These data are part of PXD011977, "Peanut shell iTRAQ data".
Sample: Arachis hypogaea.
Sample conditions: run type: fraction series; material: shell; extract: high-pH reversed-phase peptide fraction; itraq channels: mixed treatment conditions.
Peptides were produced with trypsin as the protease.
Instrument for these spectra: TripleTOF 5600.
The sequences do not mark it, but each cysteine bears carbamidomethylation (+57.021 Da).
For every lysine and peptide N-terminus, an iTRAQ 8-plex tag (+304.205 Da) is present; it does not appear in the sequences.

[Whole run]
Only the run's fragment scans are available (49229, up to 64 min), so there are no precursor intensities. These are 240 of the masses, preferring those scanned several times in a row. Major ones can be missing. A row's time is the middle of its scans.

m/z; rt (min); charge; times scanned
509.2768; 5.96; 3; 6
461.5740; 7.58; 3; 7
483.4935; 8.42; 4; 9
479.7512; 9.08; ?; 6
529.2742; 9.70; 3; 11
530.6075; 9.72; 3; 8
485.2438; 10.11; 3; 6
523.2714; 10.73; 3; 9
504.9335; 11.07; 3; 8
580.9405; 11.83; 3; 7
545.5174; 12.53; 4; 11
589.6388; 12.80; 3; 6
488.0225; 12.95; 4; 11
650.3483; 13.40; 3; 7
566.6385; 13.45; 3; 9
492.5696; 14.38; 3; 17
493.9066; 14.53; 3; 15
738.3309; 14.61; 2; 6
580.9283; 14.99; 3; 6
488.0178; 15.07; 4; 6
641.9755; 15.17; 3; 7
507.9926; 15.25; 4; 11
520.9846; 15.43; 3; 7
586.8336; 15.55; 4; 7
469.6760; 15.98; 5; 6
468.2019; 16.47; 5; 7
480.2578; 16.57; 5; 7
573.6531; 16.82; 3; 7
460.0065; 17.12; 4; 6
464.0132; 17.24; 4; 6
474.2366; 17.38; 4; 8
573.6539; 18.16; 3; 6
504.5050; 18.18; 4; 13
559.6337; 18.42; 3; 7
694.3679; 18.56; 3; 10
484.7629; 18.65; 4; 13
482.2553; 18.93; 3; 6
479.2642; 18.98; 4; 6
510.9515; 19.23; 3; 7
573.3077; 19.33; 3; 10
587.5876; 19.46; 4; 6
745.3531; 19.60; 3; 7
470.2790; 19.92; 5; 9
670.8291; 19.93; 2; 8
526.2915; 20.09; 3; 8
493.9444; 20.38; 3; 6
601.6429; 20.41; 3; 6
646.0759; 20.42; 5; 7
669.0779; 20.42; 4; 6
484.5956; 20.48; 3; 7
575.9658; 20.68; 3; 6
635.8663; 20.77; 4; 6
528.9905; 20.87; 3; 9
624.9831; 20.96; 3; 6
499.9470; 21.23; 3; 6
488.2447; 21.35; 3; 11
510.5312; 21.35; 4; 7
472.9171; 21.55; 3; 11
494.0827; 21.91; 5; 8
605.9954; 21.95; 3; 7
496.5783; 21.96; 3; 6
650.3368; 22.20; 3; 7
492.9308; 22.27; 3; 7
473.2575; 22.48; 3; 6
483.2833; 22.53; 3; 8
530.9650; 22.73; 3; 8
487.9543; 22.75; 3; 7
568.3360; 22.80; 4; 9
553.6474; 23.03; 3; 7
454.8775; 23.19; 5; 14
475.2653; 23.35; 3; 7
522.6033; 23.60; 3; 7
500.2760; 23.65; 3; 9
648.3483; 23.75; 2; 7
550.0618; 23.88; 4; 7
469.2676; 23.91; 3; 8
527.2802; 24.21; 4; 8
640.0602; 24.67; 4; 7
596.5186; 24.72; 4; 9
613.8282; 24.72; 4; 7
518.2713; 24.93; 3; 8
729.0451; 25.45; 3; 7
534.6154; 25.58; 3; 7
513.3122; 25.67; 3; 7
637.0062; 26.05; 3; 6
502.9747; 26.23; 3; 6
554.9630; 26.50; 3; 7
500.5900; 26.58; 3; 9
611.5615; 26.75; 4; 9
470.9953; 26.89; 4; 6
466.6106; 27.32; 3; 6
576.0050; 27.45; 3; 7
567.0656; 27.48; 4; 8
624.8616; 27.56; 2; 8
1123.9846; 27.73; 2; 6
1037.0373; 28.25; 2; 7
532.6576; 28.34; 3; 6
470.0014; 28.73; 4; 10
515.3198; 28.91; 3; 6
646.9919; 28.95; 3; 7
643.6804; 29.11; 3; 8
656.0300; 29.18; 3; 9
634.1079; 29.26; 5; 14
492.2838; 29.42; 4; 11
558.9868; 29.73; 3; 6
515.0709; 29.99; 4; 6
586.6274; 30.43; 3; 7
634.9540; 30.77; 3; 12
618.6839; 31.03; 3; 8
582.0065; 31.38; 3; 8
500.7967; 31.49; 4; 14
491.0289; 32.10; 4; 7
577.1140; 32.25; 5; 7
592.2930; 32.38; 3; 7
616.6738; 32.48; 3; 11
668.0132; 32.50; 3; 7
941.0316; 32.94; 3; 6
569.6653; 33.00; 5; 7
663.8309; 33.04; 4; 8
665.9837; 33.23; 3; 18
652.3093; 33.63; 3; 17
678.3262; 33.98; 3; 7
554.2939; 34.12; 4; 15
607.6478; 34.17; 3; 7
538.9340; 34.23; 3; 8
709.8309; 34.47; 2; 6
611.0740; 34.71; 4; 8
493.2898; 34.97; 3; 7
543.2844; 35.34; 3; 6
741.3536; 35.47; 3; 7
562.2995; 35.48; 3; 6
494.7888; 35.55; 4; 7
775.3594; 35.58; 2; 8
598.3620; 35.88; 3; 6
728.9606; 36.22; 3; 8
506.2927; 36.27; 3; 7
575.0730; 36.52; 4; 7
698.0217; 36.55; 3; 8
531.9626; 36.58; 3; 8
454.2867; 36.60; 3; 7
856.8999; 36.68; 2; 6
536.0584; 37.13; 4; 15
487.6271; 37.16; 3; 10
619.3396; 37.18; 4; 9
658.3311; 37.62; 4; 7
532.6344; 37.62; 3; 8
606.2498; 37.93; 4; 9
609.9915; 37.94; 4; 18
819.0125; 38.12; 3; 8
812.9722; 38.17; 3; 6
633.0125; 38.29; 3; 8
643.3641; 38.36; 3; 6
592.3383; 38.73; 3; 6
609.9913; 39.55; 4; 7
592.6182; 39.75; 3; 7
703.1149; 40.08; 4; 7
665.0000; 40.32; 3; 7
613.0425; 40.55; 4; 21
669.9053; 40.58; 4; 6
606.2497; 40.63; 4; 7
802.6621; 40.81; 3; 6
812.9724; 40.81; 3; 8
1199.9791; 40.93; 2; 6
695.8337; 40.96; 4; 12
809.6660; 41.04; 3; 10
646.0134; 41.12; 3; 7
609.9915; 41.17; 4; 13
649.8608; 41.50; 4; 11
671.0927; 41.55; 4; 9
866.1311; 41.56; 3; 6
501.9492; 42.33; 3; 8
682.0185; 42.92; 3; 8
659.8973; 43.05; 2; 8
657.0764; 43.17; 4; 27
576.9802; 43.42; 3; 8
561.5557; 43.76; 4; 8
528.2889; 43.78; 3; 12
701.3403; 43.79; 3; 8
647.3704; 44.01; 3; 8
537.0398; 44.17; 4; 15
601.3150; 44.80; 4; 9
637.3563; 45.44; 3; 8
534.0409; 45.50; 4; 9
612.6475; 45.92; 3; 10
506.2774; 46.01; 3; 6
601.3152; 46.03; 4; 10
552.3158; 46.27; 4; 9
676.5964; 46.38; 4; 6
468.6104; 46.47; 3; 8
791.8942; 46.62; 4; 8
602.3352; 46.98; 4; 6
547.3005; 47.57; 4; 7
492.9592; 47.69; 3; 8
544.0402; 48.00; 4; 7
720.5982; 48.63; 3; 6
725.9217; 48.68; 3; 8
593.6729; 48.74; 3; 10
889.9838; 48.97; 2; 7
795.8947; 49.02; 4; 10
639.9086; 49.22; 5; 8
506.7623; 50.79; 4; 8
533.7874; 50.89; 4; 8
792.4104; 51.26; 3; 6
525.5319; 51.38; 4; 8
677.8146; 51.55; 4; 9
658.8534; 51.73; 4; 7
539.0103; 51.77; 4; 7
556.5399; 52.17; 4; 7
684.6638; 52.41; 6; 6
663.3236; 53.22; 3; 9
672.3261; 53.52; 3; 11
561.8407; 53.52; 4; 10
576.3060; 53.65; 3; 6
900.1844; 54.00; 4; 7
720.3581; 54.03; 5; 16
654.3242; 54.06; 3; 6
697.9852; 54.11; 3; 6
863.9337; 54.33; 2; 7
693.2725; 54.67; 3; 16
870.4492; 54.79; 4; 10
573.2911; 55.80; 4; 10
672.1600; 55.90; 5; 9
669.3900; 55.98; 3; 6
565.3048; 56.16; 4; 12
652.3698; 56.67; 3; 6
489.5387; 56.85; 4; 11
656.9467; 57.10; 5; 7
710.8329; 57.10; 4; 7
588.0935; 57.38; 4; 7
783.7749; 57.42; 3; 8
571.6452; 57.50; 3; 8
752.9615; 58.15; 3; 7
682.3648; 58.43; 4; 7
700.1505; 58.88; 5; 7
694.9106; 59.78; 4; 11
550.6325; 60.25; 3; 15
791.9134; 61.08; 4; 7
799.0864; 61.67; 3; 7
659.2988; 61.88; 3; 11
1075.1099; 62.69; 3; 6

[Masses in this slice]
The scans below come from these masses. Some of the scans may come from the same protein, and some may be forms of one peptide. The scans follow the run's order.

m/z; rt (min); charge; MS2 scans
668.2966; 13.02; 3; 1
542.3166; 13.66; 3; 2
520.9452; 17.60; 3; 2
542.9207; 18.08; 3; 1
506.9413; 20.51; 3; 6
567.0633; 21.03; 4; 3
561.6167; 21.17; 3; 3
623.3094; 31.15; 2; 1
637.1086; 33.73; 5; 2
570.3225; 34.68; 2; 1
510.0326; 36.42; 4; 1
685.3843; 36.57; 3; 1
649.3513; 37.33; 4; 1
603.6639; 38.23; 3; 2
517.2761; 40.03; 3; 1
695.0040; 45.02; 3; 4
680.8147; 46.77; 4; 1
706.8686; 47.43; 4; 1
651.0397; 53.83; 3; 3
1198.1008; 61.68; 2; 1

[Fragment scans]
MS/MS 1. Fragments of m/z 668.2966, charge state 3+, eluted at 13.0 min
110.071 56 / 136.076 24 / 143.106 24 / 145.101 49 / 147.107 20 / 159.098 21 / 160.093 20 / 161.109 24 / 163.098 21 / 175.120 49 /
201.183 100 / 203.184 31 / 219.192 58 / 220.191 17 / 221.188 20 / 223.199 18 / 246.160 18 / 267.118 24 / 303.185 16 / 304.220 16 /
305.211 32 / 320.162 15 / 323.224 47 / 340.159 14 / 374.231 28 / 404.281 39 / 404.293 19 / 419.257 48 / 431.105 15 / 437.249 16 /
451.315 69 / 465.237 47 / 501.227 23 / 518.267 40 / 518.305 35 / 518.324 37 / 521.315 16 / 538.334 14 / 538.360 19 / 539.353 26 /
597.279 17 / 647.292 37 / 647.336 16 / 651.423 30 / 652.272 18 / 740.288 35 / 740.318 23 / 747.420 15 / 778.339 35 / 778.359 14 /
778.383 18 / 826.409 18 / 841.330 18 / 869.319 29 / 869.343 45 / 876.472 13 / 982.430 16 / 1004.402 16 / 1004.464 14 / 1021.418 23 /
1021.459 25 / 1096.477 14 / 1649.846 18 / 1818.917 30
Fragment assignments:
y1	175.120
y2	303.185
whole tag	305.211
a1	437.249
b1	465.237
y4-NH3	501.227
y4	518.267
a2	597.279
y5	647.292
b3	740.288
y6	778.359
b4	869.343
b5	982.430
y8-NH3	1004.402
y8	1021.418
b6	1096.477
First choice: CCDELNEMENTQR (0.99)
Source protein: Conglutin (Q647G9)

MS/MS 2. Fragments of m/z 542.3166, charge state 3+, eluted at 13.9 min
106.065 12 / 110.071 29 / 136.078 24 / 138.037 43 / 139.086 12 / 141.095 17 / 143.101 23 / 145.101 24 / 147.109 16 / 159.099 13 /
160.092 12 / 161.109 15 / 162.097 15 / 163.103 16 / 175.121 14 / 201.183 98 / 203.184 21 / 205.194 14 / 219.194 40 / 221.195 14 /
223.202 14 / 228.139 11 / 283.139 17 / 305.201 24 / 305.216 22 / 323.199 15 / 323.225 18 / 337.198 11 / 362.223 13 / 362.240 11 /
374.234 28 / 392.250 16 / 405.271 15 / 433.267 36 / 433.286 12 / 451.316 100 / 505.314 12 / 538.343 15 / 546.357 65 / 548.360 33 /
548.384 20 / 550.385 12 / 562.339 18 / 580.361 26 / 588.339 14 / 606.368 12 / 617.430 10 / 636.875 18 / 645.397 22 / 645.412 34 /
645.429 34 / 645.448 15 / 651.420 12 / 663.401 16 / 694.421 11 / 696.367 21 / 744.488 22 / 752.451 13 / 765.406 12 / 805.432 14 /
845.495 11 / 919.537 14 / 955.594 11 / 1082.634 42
Fragment assignments:
y3-H2O 2+	323.199
b1	392.250
y1	451.316
b2	505.314
y2	548.360
b3-H2O	588.339
b3	606.368
b4-H2O	645.397
b4	663.401
b6-H2O	845.495
First choice: SITGVTVDPK (0.99)
Source protein: Uncharacterized protein (Ahy_A04g020840, A0A445DIP1)

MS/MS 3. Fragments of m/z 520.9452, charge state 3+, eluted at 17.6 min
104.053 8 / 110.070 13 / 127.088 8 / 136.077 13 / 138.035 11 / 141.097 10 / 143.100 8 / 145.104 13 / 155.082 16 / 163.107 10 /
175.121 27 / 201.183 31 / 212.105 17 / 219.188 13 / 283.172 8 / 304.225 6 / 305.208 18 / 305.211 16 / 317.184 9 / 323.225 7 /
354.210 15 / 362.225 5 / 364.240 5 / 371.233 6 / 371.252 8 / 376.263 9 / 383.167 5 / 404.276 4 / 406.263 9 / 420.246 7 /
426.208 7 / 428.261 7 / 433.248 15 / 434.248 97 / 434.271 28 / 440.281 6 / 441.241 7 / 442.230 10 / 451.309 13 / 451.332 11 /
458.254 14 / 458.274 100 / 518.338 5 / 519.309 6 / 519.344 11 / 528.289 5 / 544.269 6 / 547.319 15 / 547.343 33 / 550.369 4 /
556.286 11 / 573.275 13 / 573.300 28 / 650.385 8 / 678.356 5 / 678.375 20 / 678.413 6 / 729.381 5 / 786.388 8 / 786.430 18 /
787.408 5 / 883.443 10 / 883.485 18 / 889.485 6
Fragment assignments:
Imm-M	104.053
int. PG-CO	127.088
int. PG	155.082
y1	175.121
int. PGG	212.105
whole tag	305.211
y3-NH3	354.210
y3	371.233
a1	406.263
b1	434.248
y4-NH3	441.241
y9 2+	442.230
y4	458.274
a2	519.344
b2	547.343
y5-NH3	556.286
y5	573.300
a3	650.385
b3	678.375
y7	729.381
y8	786.430
y9	883.443
b6	889.485
First choice: ELMPGGVN(deam)SPVR (0.99)
Source protein: glutamate-1-semialdehyde 2,1-aminomutase (Ahy_A03g016588, A0A445E3R9)

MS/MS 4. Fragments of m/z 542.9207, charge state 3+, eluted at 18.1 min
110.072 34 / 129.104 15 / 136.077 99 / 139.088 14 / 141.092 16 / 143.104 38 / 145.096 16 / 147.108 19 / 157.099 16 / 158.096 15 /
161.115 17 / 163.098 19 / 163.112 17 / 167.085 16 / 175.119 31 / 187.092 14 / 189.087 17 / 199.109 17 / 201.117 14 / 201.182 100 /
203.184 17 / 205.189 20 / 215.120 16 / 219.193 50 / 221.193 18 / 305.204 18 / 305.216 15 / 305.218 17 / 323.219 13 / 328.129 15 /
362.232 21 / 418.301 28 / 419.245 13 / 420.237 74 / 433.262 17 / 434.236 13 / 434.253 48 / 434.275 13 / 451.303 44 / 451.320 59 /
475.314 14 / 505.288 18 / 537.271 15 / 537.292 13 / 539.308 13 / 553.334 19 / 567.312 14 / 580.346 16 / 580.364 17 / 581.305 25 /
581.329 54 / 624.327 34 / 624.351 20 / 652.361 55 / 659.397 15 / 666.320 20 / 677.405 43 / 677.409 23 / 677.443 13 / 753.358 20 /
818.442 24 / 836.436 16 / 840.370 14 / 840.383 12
Fragment assignments:
Imm-Y	136.077
y1-NH3	158.096
y1	175.119
whole tag	305.216
b1	420.237
y4	537.271
a2	539.308
b2	567.312
b3	624.327
y5	666.320
y6	753.358
y7	840.383
First choice: DFGYSSENFTR (0.99)
Source protein: Uncharacterized protein (Ahy_A08g037763, A0A445BRQ3)

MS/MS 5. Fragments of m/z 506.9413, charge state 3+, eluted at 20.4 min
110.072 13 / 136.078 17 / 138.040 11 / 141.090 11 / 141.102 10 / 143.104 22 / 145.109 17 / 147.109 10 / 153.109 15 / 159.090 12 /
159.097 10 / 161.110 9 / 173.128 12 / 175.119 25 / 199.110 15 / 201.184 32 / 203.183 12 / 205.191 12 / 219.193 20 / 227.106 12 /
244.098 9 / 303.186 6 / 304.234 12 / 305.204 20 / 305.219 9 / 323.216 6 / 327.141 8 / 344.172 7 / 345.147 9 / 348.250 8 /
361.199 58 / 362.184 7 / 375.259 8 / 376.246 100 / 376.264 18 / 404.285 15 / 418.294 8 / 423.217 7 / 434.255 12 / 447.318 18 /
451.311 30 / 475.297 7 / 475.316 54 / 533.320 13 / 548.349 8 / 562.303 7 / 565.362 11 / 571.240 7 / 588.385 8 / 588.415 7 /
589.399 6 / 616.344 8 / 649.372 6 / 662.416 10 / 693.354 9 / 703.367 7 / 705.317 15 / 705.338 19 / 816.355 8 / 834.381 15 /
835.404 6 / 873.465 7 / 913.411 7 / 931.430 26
Fragment assignments:
Imm-W	159.090
y1	175.119
y2-NH3	344.172
int. TQD	345.147
a1	348.250
y2	361.199
b1	376.246
a2	447.318
b2	475.316
int. PETQD	571.240
b3	588.415
y5	705.338
y6-H2O	816.355
y6	834.381
y7-H2O	913.411
y7	931.430
First choice: AVLPETQDWR (0.99)
Source protein: Thiol protease aleurain-like (Ahy_A03g013804, A0A445DW87)

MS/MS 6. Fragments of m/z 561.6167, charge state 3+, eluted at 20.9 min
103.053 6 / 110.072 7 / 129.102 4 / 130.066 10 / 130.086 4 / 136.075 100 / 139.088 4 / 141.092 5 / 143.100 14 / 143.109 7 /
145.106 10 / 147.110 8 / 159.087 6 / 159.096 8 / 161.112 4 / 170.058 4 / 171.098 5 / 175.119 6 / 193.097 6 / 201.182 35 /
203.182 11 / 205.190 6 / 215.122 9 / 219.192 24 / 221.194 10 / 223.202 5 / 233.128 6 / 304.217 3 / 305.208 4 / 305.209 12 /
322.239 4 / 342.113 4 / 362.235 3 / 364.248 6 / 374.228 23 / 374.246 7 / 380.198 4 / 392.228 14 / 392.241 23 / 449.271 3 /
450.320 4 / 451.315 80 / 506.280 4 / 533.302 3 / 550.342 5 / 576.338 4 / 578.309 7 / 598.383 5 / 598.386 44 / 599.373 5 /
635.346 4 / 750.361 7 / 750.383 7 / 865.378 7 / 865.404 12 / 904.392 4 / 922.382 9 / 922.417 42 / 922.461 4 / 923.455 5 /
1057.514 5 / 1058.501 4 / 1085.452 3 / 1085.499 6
Fragment assignments:
Imm-Y	136.075
whole tag	305.209
a1	364.248
b1	392.241
y1	451.315
a2	550.342
b2	578.309
y2	598.386
b3	635.346
b4	750.383
b5	865.404
b6-H2O	904.392
b6	922.417
b7	1085.499
First choice: SWGDDGYFK (0.99)
Source protein: Thiol protease aleurain-like (Ahy_A03g013804, A0A445DW87)

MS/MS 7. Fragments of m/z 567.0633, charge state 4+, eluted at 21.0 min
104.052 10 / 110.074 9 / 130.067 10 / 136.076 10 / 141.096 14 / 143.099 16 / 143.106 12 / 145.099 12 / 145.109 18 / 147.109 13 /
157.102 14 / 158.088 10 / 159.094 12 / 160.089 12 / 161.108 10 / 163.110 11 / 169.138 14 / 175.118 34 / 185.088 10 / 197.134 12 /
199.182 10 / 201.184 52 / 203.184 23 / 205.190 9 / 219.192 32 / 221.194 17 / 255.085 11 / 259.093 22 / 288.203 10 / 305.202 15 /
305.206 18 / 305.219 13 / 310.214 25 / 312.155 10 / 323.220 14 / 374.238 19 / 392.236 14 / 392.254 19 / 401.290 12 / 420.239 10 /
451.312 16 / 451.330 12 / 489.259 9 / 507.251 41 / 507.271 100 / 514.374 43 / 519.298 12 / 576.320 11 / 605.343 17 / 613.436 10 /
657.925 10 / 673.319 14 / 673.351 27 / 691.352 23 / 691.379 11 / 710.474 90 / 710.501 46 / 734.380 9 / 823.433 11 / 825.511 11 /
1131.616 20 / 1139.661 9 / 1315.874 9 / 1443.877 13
Fragment assignments:
Imm-M	104.052
y1-NH3	158.088
y1	175.118
y2	288.203
int. PVL	310.214
int. DPV	312.155
b1	392.236
y3	401.290
b2-H2O	489.259
b2	507.271
y4	514.374
a3	576.320
y5	613.436
y9 2+	657.925
b4-H2O	673.351
b4	691.352
y6	710.501
y7	825.511
y10	1443.877
First choice: SDPSMEGKDPVLIIR (0.99)
Source protein: Benzyl alcohol O-benzoyltransferase (Ahy_B08g089998, A0A444XZD6)

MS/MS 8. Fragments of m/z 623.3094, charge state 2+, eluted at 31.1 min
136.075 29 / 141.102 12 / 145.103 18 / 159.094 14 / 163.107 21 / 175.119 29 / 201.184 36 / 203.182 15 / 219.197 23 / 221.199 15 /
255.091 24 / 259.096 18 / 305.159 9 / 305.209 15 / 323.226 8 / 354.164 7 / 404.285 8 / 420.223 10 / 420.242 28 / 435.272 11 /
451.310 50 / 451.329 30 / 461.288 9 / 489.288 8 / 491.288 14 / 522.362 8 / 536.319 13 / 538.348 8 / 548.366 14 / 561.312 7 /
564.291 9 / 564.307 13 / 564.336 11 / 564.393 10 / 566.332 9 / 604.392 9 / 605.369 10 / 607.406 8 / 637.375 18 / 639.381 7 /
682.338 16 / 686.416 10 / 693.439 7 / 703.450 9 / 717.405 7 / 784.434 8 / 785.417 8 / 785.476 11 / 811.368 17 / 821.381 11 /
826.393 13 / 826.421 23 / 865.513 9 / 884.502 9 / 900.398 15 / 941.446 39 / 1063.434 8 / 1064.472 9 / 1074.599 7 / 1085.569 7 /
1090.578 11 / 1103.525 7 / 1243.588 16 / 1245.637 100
Fragment assignments:
y1	175.119
y2-NH3	305.159
whole tag	305.209
b1	420.242
y3	435.272
y4	564.307
b3	682.338
b4	811.368
y6	826.421
precursor	1245.637
First choice: DFDEIFR (0.90)
Source protein: SRP54-type proteins GTP-binding domain-containing protein (Ahy_A01g001377, A0A445EN23)

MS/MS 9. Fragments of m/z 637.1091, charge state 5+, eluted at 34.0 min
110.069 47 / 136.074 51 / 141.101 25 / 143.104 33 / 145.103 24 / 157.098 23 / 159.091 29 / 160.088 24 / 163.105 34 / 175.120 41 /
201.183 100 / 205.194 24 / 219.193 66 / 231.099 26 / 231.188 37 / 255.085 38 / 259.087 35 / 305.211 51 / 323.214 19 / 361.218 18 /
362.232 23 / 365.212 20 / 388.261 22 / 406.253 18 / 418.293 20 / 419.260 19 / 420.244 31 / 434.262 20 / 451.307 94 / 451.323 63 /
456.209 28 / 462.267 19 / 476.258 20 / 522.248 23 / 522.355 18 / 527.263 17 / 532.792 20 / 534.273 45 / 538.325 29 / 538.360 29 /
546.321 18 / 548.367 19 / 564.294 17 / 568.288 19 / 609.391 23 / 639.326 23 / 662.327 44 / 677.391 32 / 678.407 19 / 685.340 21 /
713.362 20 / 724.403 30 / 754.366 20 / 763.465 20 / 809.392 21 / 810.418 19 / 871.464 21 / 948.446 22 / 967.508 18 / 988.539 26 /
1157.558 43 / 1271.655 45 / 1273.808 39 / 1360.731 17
Fragment assignments:
Imm-H	110.069
whole tag	305.211
b1	420.244
y1	451.323
b7 2+	522.248
y8 2+	532.792
b2	534.273
y2	538.360
y3	609.391
b4	662.327
b10 2+	685.340
y4	724.403
b5	809.392
y7	967.508
b8	1157.558
First choice: N(deam)NAGFPHNIVFDEDEIPSGVDASK (0.65); or NN(deam)AGFPHNIVFDEDEIPSGVDASK (0.30)
Localization is not certain.
Source protein: Plastocyanin (Ahy_A08g037709, A0A445BRM4)

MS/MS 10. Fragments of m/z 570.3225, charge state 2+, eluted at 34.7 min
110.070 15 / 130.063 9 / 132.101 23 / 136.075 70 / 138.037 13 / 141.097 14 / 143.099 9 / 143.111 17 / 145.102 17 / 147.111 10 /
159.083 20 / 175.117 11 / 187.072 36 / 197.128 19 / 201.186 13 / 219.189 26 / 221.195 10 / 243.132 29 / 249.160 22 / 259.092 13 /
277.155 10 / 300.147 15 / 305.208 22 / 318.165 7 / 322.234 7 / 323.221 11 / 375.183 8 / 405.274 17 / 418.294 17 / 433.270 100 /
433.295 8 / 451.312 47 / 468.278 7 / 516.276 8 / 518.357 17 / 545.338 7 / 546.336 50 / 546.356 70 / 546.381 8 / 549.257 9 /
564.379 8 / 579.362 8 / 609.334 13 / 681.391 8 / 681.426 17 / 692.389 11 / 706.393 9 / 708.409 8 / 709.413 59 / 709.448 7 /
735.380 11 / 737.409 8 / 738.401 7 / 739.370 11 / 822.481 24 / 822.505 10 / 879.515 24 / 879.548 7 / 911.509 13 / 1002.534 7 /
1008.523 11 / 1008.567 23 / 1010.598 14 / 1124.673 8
Fragment assignments:
y1	132.101
Imm-Y	136.075
int. GE	187.072
y2-H2O	243.132
int. IY-CO	249.160
int. IY	277.155
y3-H2O	300.147
whole tag	305.208
y3	318.165
a1	405.274
b1	433.270
a2	518.357
b2	546.356
a3	681.426
b3-NH3	692.389
b3	709.413
b4	822.505
b5	879.515
b6	1008.567
First choice: QIYLGEI (0.90); or QLYLGEL (0.05)
The I/L forms fit the peaks equally well.
Source protein: Uncharacterized protein (Ahy_A06g029105, A0A445CSB3)

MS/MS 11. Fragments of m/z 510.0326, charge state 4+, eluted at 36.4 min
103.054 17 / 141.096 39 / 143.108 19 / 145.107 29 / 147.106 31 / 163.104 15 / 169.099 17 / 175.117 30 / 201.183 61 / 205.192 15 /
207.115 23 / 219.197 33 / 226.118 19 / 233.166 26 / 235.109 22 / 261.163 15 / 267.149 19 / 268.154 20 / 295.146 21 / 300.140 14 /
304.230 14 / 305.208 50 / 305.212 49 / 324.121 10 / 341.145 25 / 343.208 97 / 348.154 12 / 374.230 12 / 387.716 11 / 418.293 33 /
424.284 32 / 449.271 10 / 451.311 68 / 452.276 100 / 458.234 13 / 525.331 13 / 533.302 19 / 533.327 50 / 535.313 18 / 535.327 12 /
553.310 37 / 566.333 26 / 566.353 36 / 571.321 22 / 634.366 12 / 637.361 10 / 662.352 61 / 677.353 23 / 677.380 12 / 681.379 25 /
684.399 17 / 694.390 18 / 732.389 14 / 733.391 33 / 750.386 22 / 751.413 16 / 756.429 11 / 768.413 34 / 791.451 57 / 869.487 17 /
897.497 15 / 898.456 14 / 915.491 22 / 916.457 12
Fragment assignments:
whole tag	305.208
int. PQD	341.145
y4-NH3 2+	387.716
a1	424.284
y1	451.311
b1	452.276
a2	525.331
b2-H2O	535.313
b2	553.310
y2	566.353
y3-NH3	677.380
b3	681.379
y3	694.390
b4-H2O	750.386
b4-NH3	751.413
b4	768.413
y4	791.451
b5-H2O	897.497
b5-NH3	898.456
b5	915.491
First choice: FTQSFFLAPQDK (0.99)
Source protein: G3BP-like protein (Ahy_A03g010828, A0A445DNN3)

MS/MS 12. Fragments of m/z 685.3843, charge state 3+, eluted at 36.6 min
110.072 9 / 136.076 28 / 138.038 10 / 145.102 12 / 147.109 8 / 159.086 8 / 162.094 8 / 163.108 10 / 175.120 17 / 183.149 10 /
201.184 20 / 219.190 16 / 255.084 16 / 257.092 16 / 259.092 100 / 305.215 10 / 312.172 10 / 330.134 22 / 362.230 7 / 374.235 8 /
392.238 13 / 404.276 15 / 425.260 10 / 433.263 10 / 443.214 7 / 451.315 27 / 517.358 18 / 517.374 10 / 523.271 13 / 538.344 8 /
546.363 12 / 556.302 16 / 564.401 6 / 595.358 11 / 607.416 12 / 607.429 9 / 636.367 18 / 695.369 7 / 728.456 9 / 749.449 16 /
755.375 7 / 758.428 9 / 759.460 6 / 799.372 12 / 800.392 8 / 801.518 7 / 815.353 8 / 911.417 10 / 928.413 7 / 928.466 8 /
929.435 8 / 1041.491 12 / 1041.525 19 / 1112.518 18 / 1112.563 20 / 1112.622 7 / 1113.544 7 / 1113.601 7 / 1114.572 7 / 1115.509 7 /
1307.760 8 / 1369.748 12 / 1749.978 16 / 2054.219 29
Fragment assignments:
y1	175.120
whole tag	305.215
b1	392.238
b2	523.271
y2	607.416
b3	636.367
b4	749.449
First choice: SMLLPLMIEDKR (0.90)
Source protein: Uncharacterized protein (Ahy_A04g020840, A0A445DIP1)

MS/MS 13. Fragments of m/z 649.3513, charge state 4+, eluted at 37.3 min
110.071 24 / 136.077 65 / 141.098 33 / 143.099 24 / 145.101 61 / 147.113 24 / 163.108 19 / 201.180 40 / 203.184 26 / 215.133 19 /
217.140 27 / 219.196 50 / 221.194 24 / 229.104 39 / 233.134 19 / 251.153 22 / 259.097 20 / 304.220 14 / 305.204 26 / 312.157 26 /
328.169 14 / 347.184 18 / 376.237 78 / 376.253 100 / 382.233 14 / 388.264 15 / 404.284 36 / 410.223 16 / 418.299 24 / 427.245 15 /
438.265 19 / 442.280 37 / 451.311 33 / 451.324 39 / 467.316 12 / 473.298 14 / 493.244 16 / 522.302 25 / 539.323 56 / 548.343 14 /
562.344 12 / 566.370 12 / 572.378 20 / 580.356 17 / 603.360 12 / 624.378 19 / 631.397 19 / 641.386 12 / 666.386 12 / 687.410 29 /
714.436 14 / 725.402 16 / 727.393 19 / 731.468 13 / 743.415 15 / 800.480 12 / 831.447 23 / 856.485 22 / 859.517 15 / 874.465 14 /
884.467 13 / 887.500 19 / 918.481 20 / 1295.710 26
Fragment assignments:
Imm-H	110.071
Imm-Y	136.077
int. PVD	312.157
b1	376.253
y1	451.324
b2	473.298
y2-H2O	562.344
b3	572.378
y2	580.356
b4	687.410
y3-H2O	725.402
y3	743.415
b5	800.480
y4-H2O	856.485
y4	874.465
First choice: APVDLTTLQLHNLMYEK (0.99)
Source protein: THO complex subunit 5B (Ahy_A07g034219, A0A445CBI3)

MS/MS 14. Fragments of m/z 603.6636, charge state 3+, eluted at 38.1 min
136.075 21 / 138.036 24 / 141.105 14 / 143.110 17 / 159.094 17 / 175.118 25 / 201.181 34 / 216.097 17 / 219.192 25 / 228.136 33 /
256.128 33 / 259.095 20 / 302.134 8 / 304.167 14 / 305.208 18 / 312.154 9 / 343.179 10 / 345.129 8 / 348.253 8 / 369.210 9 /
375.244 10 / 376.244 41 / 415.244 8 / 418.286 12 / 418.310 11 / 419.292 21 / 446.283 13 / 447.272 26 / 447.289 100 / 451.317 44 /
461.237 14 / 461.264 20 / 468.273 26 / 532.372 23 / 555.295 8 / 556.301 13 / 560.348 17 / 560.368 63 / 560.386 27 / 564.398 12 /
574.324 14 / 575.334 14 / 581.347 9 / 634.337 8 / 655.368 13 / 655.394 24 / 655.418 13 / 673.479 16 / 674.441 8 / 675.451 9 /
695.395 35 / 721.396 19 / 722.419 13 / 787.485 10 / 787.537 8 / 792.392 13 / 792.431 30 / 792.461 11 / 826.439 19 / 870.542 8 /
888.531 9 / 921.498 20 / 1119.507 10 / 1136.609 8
Fragment assignments:
y1	175.118
int. TEA	302.134
whole tag	305.208
y3-NH3	343.179
a1	348.253
b1	376.244
a2	419.292
b2	447.289
y4	461.237
a3	532.372
y5-H2O	556.301
b3	560.368
y5	574.324
b4-H2O	655.418
b4	673.479
y6	721.396
b5	787.485
y7	792.431
b6-H2O	870.542
b6	888.531
y8	921.498
y10-NH3	1119.507
y10	1136.609
First choice: AAIINTEAFLTNAR (0.99)
Source protein: Protein arginine N-methyltransferase (Ahy_B08g089626, A0A444XYC2)

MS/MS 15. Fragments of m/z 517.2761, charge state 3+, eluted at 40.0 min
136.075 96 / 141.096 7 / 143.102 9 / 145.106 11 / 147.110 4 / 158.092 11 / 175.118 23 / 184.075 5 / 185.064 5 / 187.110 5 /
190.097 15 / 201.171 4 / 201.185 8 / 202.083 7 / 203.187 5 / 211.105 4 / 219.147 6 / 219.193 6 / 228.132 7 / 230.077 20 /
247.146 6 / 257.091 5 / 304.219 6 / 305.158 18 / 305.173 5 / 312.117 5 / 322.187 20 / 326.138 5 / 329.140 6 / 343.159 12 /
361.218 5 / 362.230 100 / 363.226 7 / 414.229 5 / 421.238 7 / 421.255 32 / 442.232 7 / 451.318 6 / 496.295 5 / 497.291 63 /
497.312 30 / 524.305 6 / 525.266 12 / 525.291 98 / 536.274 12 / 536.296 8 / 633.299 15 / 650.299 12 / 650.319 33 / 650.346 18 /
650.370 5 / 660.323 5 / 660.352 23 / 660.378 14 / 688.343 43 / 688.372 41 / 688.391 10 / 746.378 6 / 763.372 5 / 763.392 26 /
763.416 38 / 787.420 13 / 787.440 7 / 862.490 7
Fragment assignments:
Imm-Y	136.075
y1-NH3	158.092
y1	175.118
int. ND-CO	202.083
int. VF-CO	219.147
int. LN	228.132
int. ND	230.077
int. VF	247.146
y2-NH3	305.158
y2	322.187
int. NDV	329.140
int. LND	343.159
b1	362.230
y3	421.255
int. VLND	442.232
a2	497.312
b2	525.291
y4	536.274
y5-NH3	633.299
y5	650.319
a3	660.378
b3	688.372
y6-NH3	746.378
y6	763.416
b4	787.420
y7	862.490
First choice: GYYVLNDVFR (0.99)
Source protein: G3BP-like protein (Ahy_A03g010828, A0A445DNN3)

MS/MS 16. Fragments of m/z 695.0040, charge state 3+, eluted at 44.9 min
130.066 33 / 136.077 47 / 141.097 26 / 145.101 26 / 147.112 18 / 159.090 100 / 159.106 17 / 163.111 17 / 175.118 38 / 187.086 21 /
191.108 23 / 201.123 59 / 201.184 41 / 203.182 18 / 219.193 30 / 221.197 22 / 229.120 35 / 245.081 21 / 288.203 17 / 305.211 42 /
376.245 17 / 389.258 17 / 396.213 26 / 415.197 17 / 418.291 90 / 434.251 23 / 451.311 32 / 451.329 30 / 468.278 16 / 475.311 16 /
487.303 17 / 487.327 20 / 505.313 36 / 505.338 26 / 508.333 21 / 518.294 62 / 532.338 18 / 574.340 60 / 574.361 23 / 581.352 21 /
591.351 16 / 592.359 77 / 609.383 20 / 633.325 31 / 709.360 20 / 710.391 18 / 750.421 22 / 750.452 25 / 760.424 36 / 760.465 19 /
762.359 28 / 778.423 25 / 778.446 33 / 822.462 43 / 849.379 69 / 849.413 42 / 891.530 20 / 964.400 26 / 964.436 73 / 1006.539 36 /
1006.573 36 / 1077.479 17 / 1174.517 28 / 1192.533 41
Fragment assignments:
Imm-W	159.090
y1	175.118
int. ID-CO	201.123
int. ID	229.120
int. ED	245.081
y2	288.203
whole tag	305.211
y3	389.258
int. WID	415.197
b1	418.291
b2-H2O	487.327
b2	505.338
y4	518.294
b3-H2O	574.340
b3	592.359
y5	633.325
a4	750.452
b4-H2O	760.424
y6	762.359
b4	778.446
y7	849.379
b5	891.530
y8	964.436
b6	1006.539
y9	1077.479
y10-H2O	1174.517
y10	1192.533
First choice: ISSWIDLDSEDETIR (0.99)
Source protein: Protein arginine N-methyltransferase (Ahy_B08g089626, A0A444XYC2)

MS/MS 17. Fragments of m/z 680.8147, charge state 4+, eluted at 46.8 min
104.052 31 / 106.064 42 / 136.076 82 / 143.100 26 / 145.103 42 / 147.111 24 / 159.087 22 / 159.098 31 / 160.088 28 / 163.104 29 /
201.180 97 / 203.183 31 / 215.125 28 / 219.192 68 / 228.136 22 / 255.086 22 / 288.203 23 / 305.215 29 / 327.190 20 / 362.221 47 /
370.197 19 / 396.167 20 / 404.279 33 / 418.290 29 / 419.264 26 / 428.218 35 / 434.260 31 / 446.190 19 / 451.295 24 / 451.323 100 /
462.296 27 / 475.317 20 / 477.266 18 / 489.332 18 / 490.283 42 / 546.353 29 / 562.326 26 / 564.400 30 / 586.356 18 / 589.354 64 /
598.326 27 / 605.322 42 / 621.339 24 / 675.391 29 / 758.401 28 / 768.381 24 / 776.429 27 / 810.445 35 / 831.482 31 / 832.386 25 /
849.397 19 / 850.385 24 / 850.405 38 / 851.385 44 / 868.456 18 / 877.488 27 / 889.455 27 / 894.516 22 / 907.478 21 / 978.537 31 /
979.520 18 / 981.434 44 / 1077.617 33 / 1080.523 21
Fragment assignments:
Imm-M	104.052
whole tag	305.215
b1	362.221
b2	419.264
int. AIQD	428.218
y1	451.323
a3	462.296
b3	490.283
y2	564.400
b4	621.339
y11-H2O 2+	768.381
b6-H2O	832.386
b6	850.405
y5-NH3	877.488
y5	894.516
b7	981.434
b8	1080.523
First choice: GGAMNDMVSCADEAIQDSIK (0.99)
Source protein: Protein FAM136A (Ahy_B09g094525, A0A444XBH5)

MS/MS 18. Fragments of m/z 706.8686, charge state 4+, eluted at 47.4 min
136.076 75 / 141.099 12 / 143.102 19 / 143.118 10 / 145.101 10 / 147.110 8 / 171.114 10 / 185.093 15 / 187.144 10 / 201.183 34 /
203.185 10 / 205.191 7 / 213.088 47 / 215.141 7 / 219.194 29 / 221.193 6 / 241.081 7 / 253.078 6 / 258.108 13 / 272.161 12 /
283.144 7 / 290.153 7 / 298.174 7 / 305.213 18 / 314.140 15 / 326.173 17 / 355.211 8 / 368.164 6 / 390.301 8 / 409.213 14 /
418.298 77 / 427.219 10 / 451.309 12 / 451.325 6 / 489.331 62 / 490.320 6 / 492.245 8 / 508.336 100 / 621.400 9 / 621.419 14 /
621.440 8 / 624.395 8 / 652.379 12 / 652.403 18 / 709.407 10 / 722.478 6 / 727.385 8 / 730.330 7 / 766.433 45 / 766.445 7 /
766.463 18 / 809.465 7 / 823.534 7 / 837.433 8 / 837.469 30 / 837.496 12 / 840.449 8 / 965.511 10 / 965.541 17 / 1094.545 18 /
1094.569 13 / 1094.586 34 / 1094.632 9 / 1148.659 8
Fragment assignments:
Imm-Y	136.076
int. GI-CO	143.118
int. GI	171.114
int. PD-CO	185.093
int. IT-CO	187.144
int. PD	213.088
int. IT	215.141
int. QE	258.108
int. GIT	272.161
whole tag	305.213
int. TPD	314.140
int. PDL	326.173
int. YFG	368.164
a1	390.301
b1	418.298
int. ITPD	427.219
y1	451.325
b2	489.331
y2	508.336
y3	621.419
a3	624.395
b3	652.403
b4	709.407
y4	722.478
b5	766.445
y5	823.534
b6	837.469
b7	965.541
b8	1094.586
y8	1148.659
First choice: LAYGGAQEYFGITPDLTTLGK at M+1 (0.85)
Source protein: glutamate-1-semialdehyde 2,1-aminomutase (Ahy_A03g016588, A0A445E3R9)

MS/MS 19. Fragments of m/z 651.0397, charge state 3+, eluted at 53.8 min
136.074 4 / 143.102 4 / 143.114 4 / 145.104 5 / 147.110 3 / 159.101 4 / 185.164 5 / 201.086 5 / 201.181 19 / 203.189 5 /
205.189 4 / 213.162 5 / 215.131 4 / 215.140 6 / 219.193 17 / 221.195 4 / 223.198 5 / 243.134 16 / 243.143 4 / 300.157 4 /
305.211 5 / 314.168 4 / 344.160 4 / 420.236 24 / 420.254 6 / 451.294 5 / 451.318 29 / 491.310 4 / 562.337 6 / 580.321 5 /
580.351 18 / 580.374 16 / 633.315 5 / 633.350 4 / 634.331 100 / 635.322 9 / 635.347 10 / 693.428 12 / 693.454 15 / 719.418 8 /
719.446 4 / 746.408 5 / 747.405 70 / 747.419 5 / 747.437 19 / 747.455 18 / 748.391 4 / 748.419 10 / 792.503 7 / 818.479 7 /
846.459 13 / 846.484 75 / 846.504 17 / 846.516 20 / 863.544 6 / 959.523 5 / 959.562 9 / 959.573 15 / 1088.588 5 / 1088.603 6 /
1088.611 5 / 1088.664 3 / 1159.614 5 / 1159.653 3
Fragment assignments:
int. LV-CO	185.164
int. EA	201.086
int. LV	213.162
int. IE-CO	215.140
int. IE	243.134
int. EAV	300.157
whole tag	305.211
int. IEA	314.168
b1	420.236
y1	451.318
a2	491.310
y2-H2O	562.337
y2	580.351
b3	634.331
y3	693.454
a4	719.418
b4	747.419
y4	792.503
a5	818.479
b5	846.484
y5-NH3	846.516
y5	863.544
b6	959.573
b7	1088.611
y7-NH3	1088.664
b8	1159.653
First choice: DVDLVIEAVIEK (0.99)
Source protein: Uncharacterized protein (Ahy_A04g020840, A0A445DIP1)

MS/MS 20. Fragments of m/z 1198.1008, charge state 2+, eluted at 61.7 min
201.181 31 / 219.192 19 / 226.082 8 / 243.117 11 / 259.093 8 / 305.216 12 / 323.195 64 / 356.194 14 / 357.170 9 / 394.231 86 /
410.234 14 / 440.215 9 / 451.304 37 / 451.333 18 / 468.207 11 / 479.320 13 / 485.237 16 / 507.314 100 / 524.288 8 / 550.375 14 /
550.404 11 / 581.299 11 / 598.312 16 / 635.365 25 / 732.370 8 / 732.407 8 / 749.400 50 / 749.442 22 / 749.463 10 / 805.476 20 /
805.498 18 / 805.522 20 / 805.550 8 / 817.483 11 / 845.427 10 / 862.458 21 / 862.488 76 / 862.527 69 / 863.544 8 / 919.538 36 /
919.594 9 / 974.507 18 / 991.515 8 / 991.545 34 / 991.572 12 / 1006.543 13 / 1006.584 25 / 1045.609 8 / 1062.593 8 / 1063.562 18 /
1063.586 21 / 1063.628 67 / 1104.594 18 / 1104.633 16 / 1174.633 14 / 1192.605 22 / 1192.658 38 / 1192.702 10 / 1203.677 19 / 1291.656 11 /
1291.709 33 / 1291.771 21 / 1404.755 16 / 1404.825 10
Fragment assignments: no ion series assigned
First choice: unidentified

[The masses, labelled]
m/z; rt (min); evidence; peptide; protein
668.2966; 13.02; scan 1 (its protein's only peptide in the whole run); CCDELNEMENTQR; Conglutin (Q647G9) (rests on one peptide)
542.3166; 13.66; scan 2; SITGVTVDPK; Uncharacterized protein (A0A445DIP1)
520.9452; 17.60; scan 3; ELMPGGVN(deam)SPVR; glutamate-1-semialdehyde 2,1-aminomutase (A0A445E3R9)
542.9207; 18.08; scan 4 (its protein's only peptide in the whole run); DFGYSSENFTR; Uncharacterized protein (A0A445BRQ3) (rests on one peptide)
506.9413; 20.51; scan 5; AVLPETQDWR; Thiol protease aleurain-like (A0A445DW87)
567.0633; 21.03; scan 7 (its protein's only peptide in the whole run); SDPSMEGKDPVLIIR; Benzyl alcohol O-benzoyltransferase (A0A444XZD6) (rests on one peptide)
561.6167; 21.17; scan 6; SWGDDGYFK; Thiol protease aleurain-like (A0A445DW87)
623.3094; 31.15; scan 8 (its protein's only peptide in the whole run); DFDEIFR; SRP54-type proteins GTP-binding domain-containing protein (A0A445EN23) (rests on one peptide)
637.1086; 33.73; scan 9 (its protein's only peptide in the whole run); N(deam)NAGFPHNIVFDEDEIPSGVDASK (site uncertain); Plastocyanin (A0A445BRM4) (rests on one peptide)
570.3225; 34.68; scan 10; QIYLGEI; Uncharacterized protein (A0A445CSB3)
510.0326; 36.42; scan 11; FTQSFFLAPQDK; G3BP-like protein (A0A445DNN3)
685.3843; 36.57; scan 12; SMLLPLMIEDKR; Uncharacterized protein (A0A445DIP1)
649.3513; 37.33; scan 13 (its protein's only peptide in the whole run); APVDLTTLQLHNLMYEK; THO complex subunit 5B (A0A445CBI3) (rests on one peptide)
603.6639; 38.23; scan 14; AAIINTEAFLTNAR; Protein arginine N-methyltransferase (A0A444XYC2)
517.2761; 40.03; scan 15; GYYVLNDVFR; G3BP-like protein (A0A445DNN3)
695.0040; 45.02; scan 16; ISSWIDLDSEDETIR; Protein arginine N-methyltransferase (A0A444XYC2)
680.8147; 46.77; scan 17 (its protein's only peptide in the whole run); GGAMNDMVSCADEAIQDSIK; Protein FAM136A (A0A444XBH5) (rests on one peptide)
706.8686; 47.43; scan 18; LAYGGAQEYFGITPDLTTLGK at M+1; glutamate-1-semialdehyde 2,1-aminomutase (A0A445E3R9)
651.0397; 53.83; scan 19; DVDLVIEAVIEK; Uncharacterized protein (A0A445DIP1)
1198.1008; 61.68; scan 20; unknown; -

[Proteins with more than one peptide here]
- Scans 2, 12 and 19: 3 peptides of Uncharacterized protein (Ahy_A04g020840, A0A445DIP1). These scans cover residues 385-396, 559-570 and 603-612 of its 719 residues.
- Scans 3 and 18: 2 peptides of glutamate-1-semialdehyde 2,1-aminomutase (Ahy_A03g016588, A0A445E3R9). These scans cover residues 56-67 and 288-308 of its 468 residues.
- Scans 5 and 6: 2 peptides of Thiol protease aleurain-like (Ahy_A03g013804, A0A445DW87). These scans cover residues 144-153 and 335-343 of its 363 residues.
- Scans 11 and 15: 2 peptides of G3BP-like protein (Ahy_A03g010828, A0A445DNN3). These scans cover residues 120-141 of its 472 residues.
- Scans 14 and 16: 2 peptides of Protein arginine N-methyltransferase (Ahy_B08g089626, A0A444XYC2). These scans cover residues 88-102 and 220-233 of its 646 residues.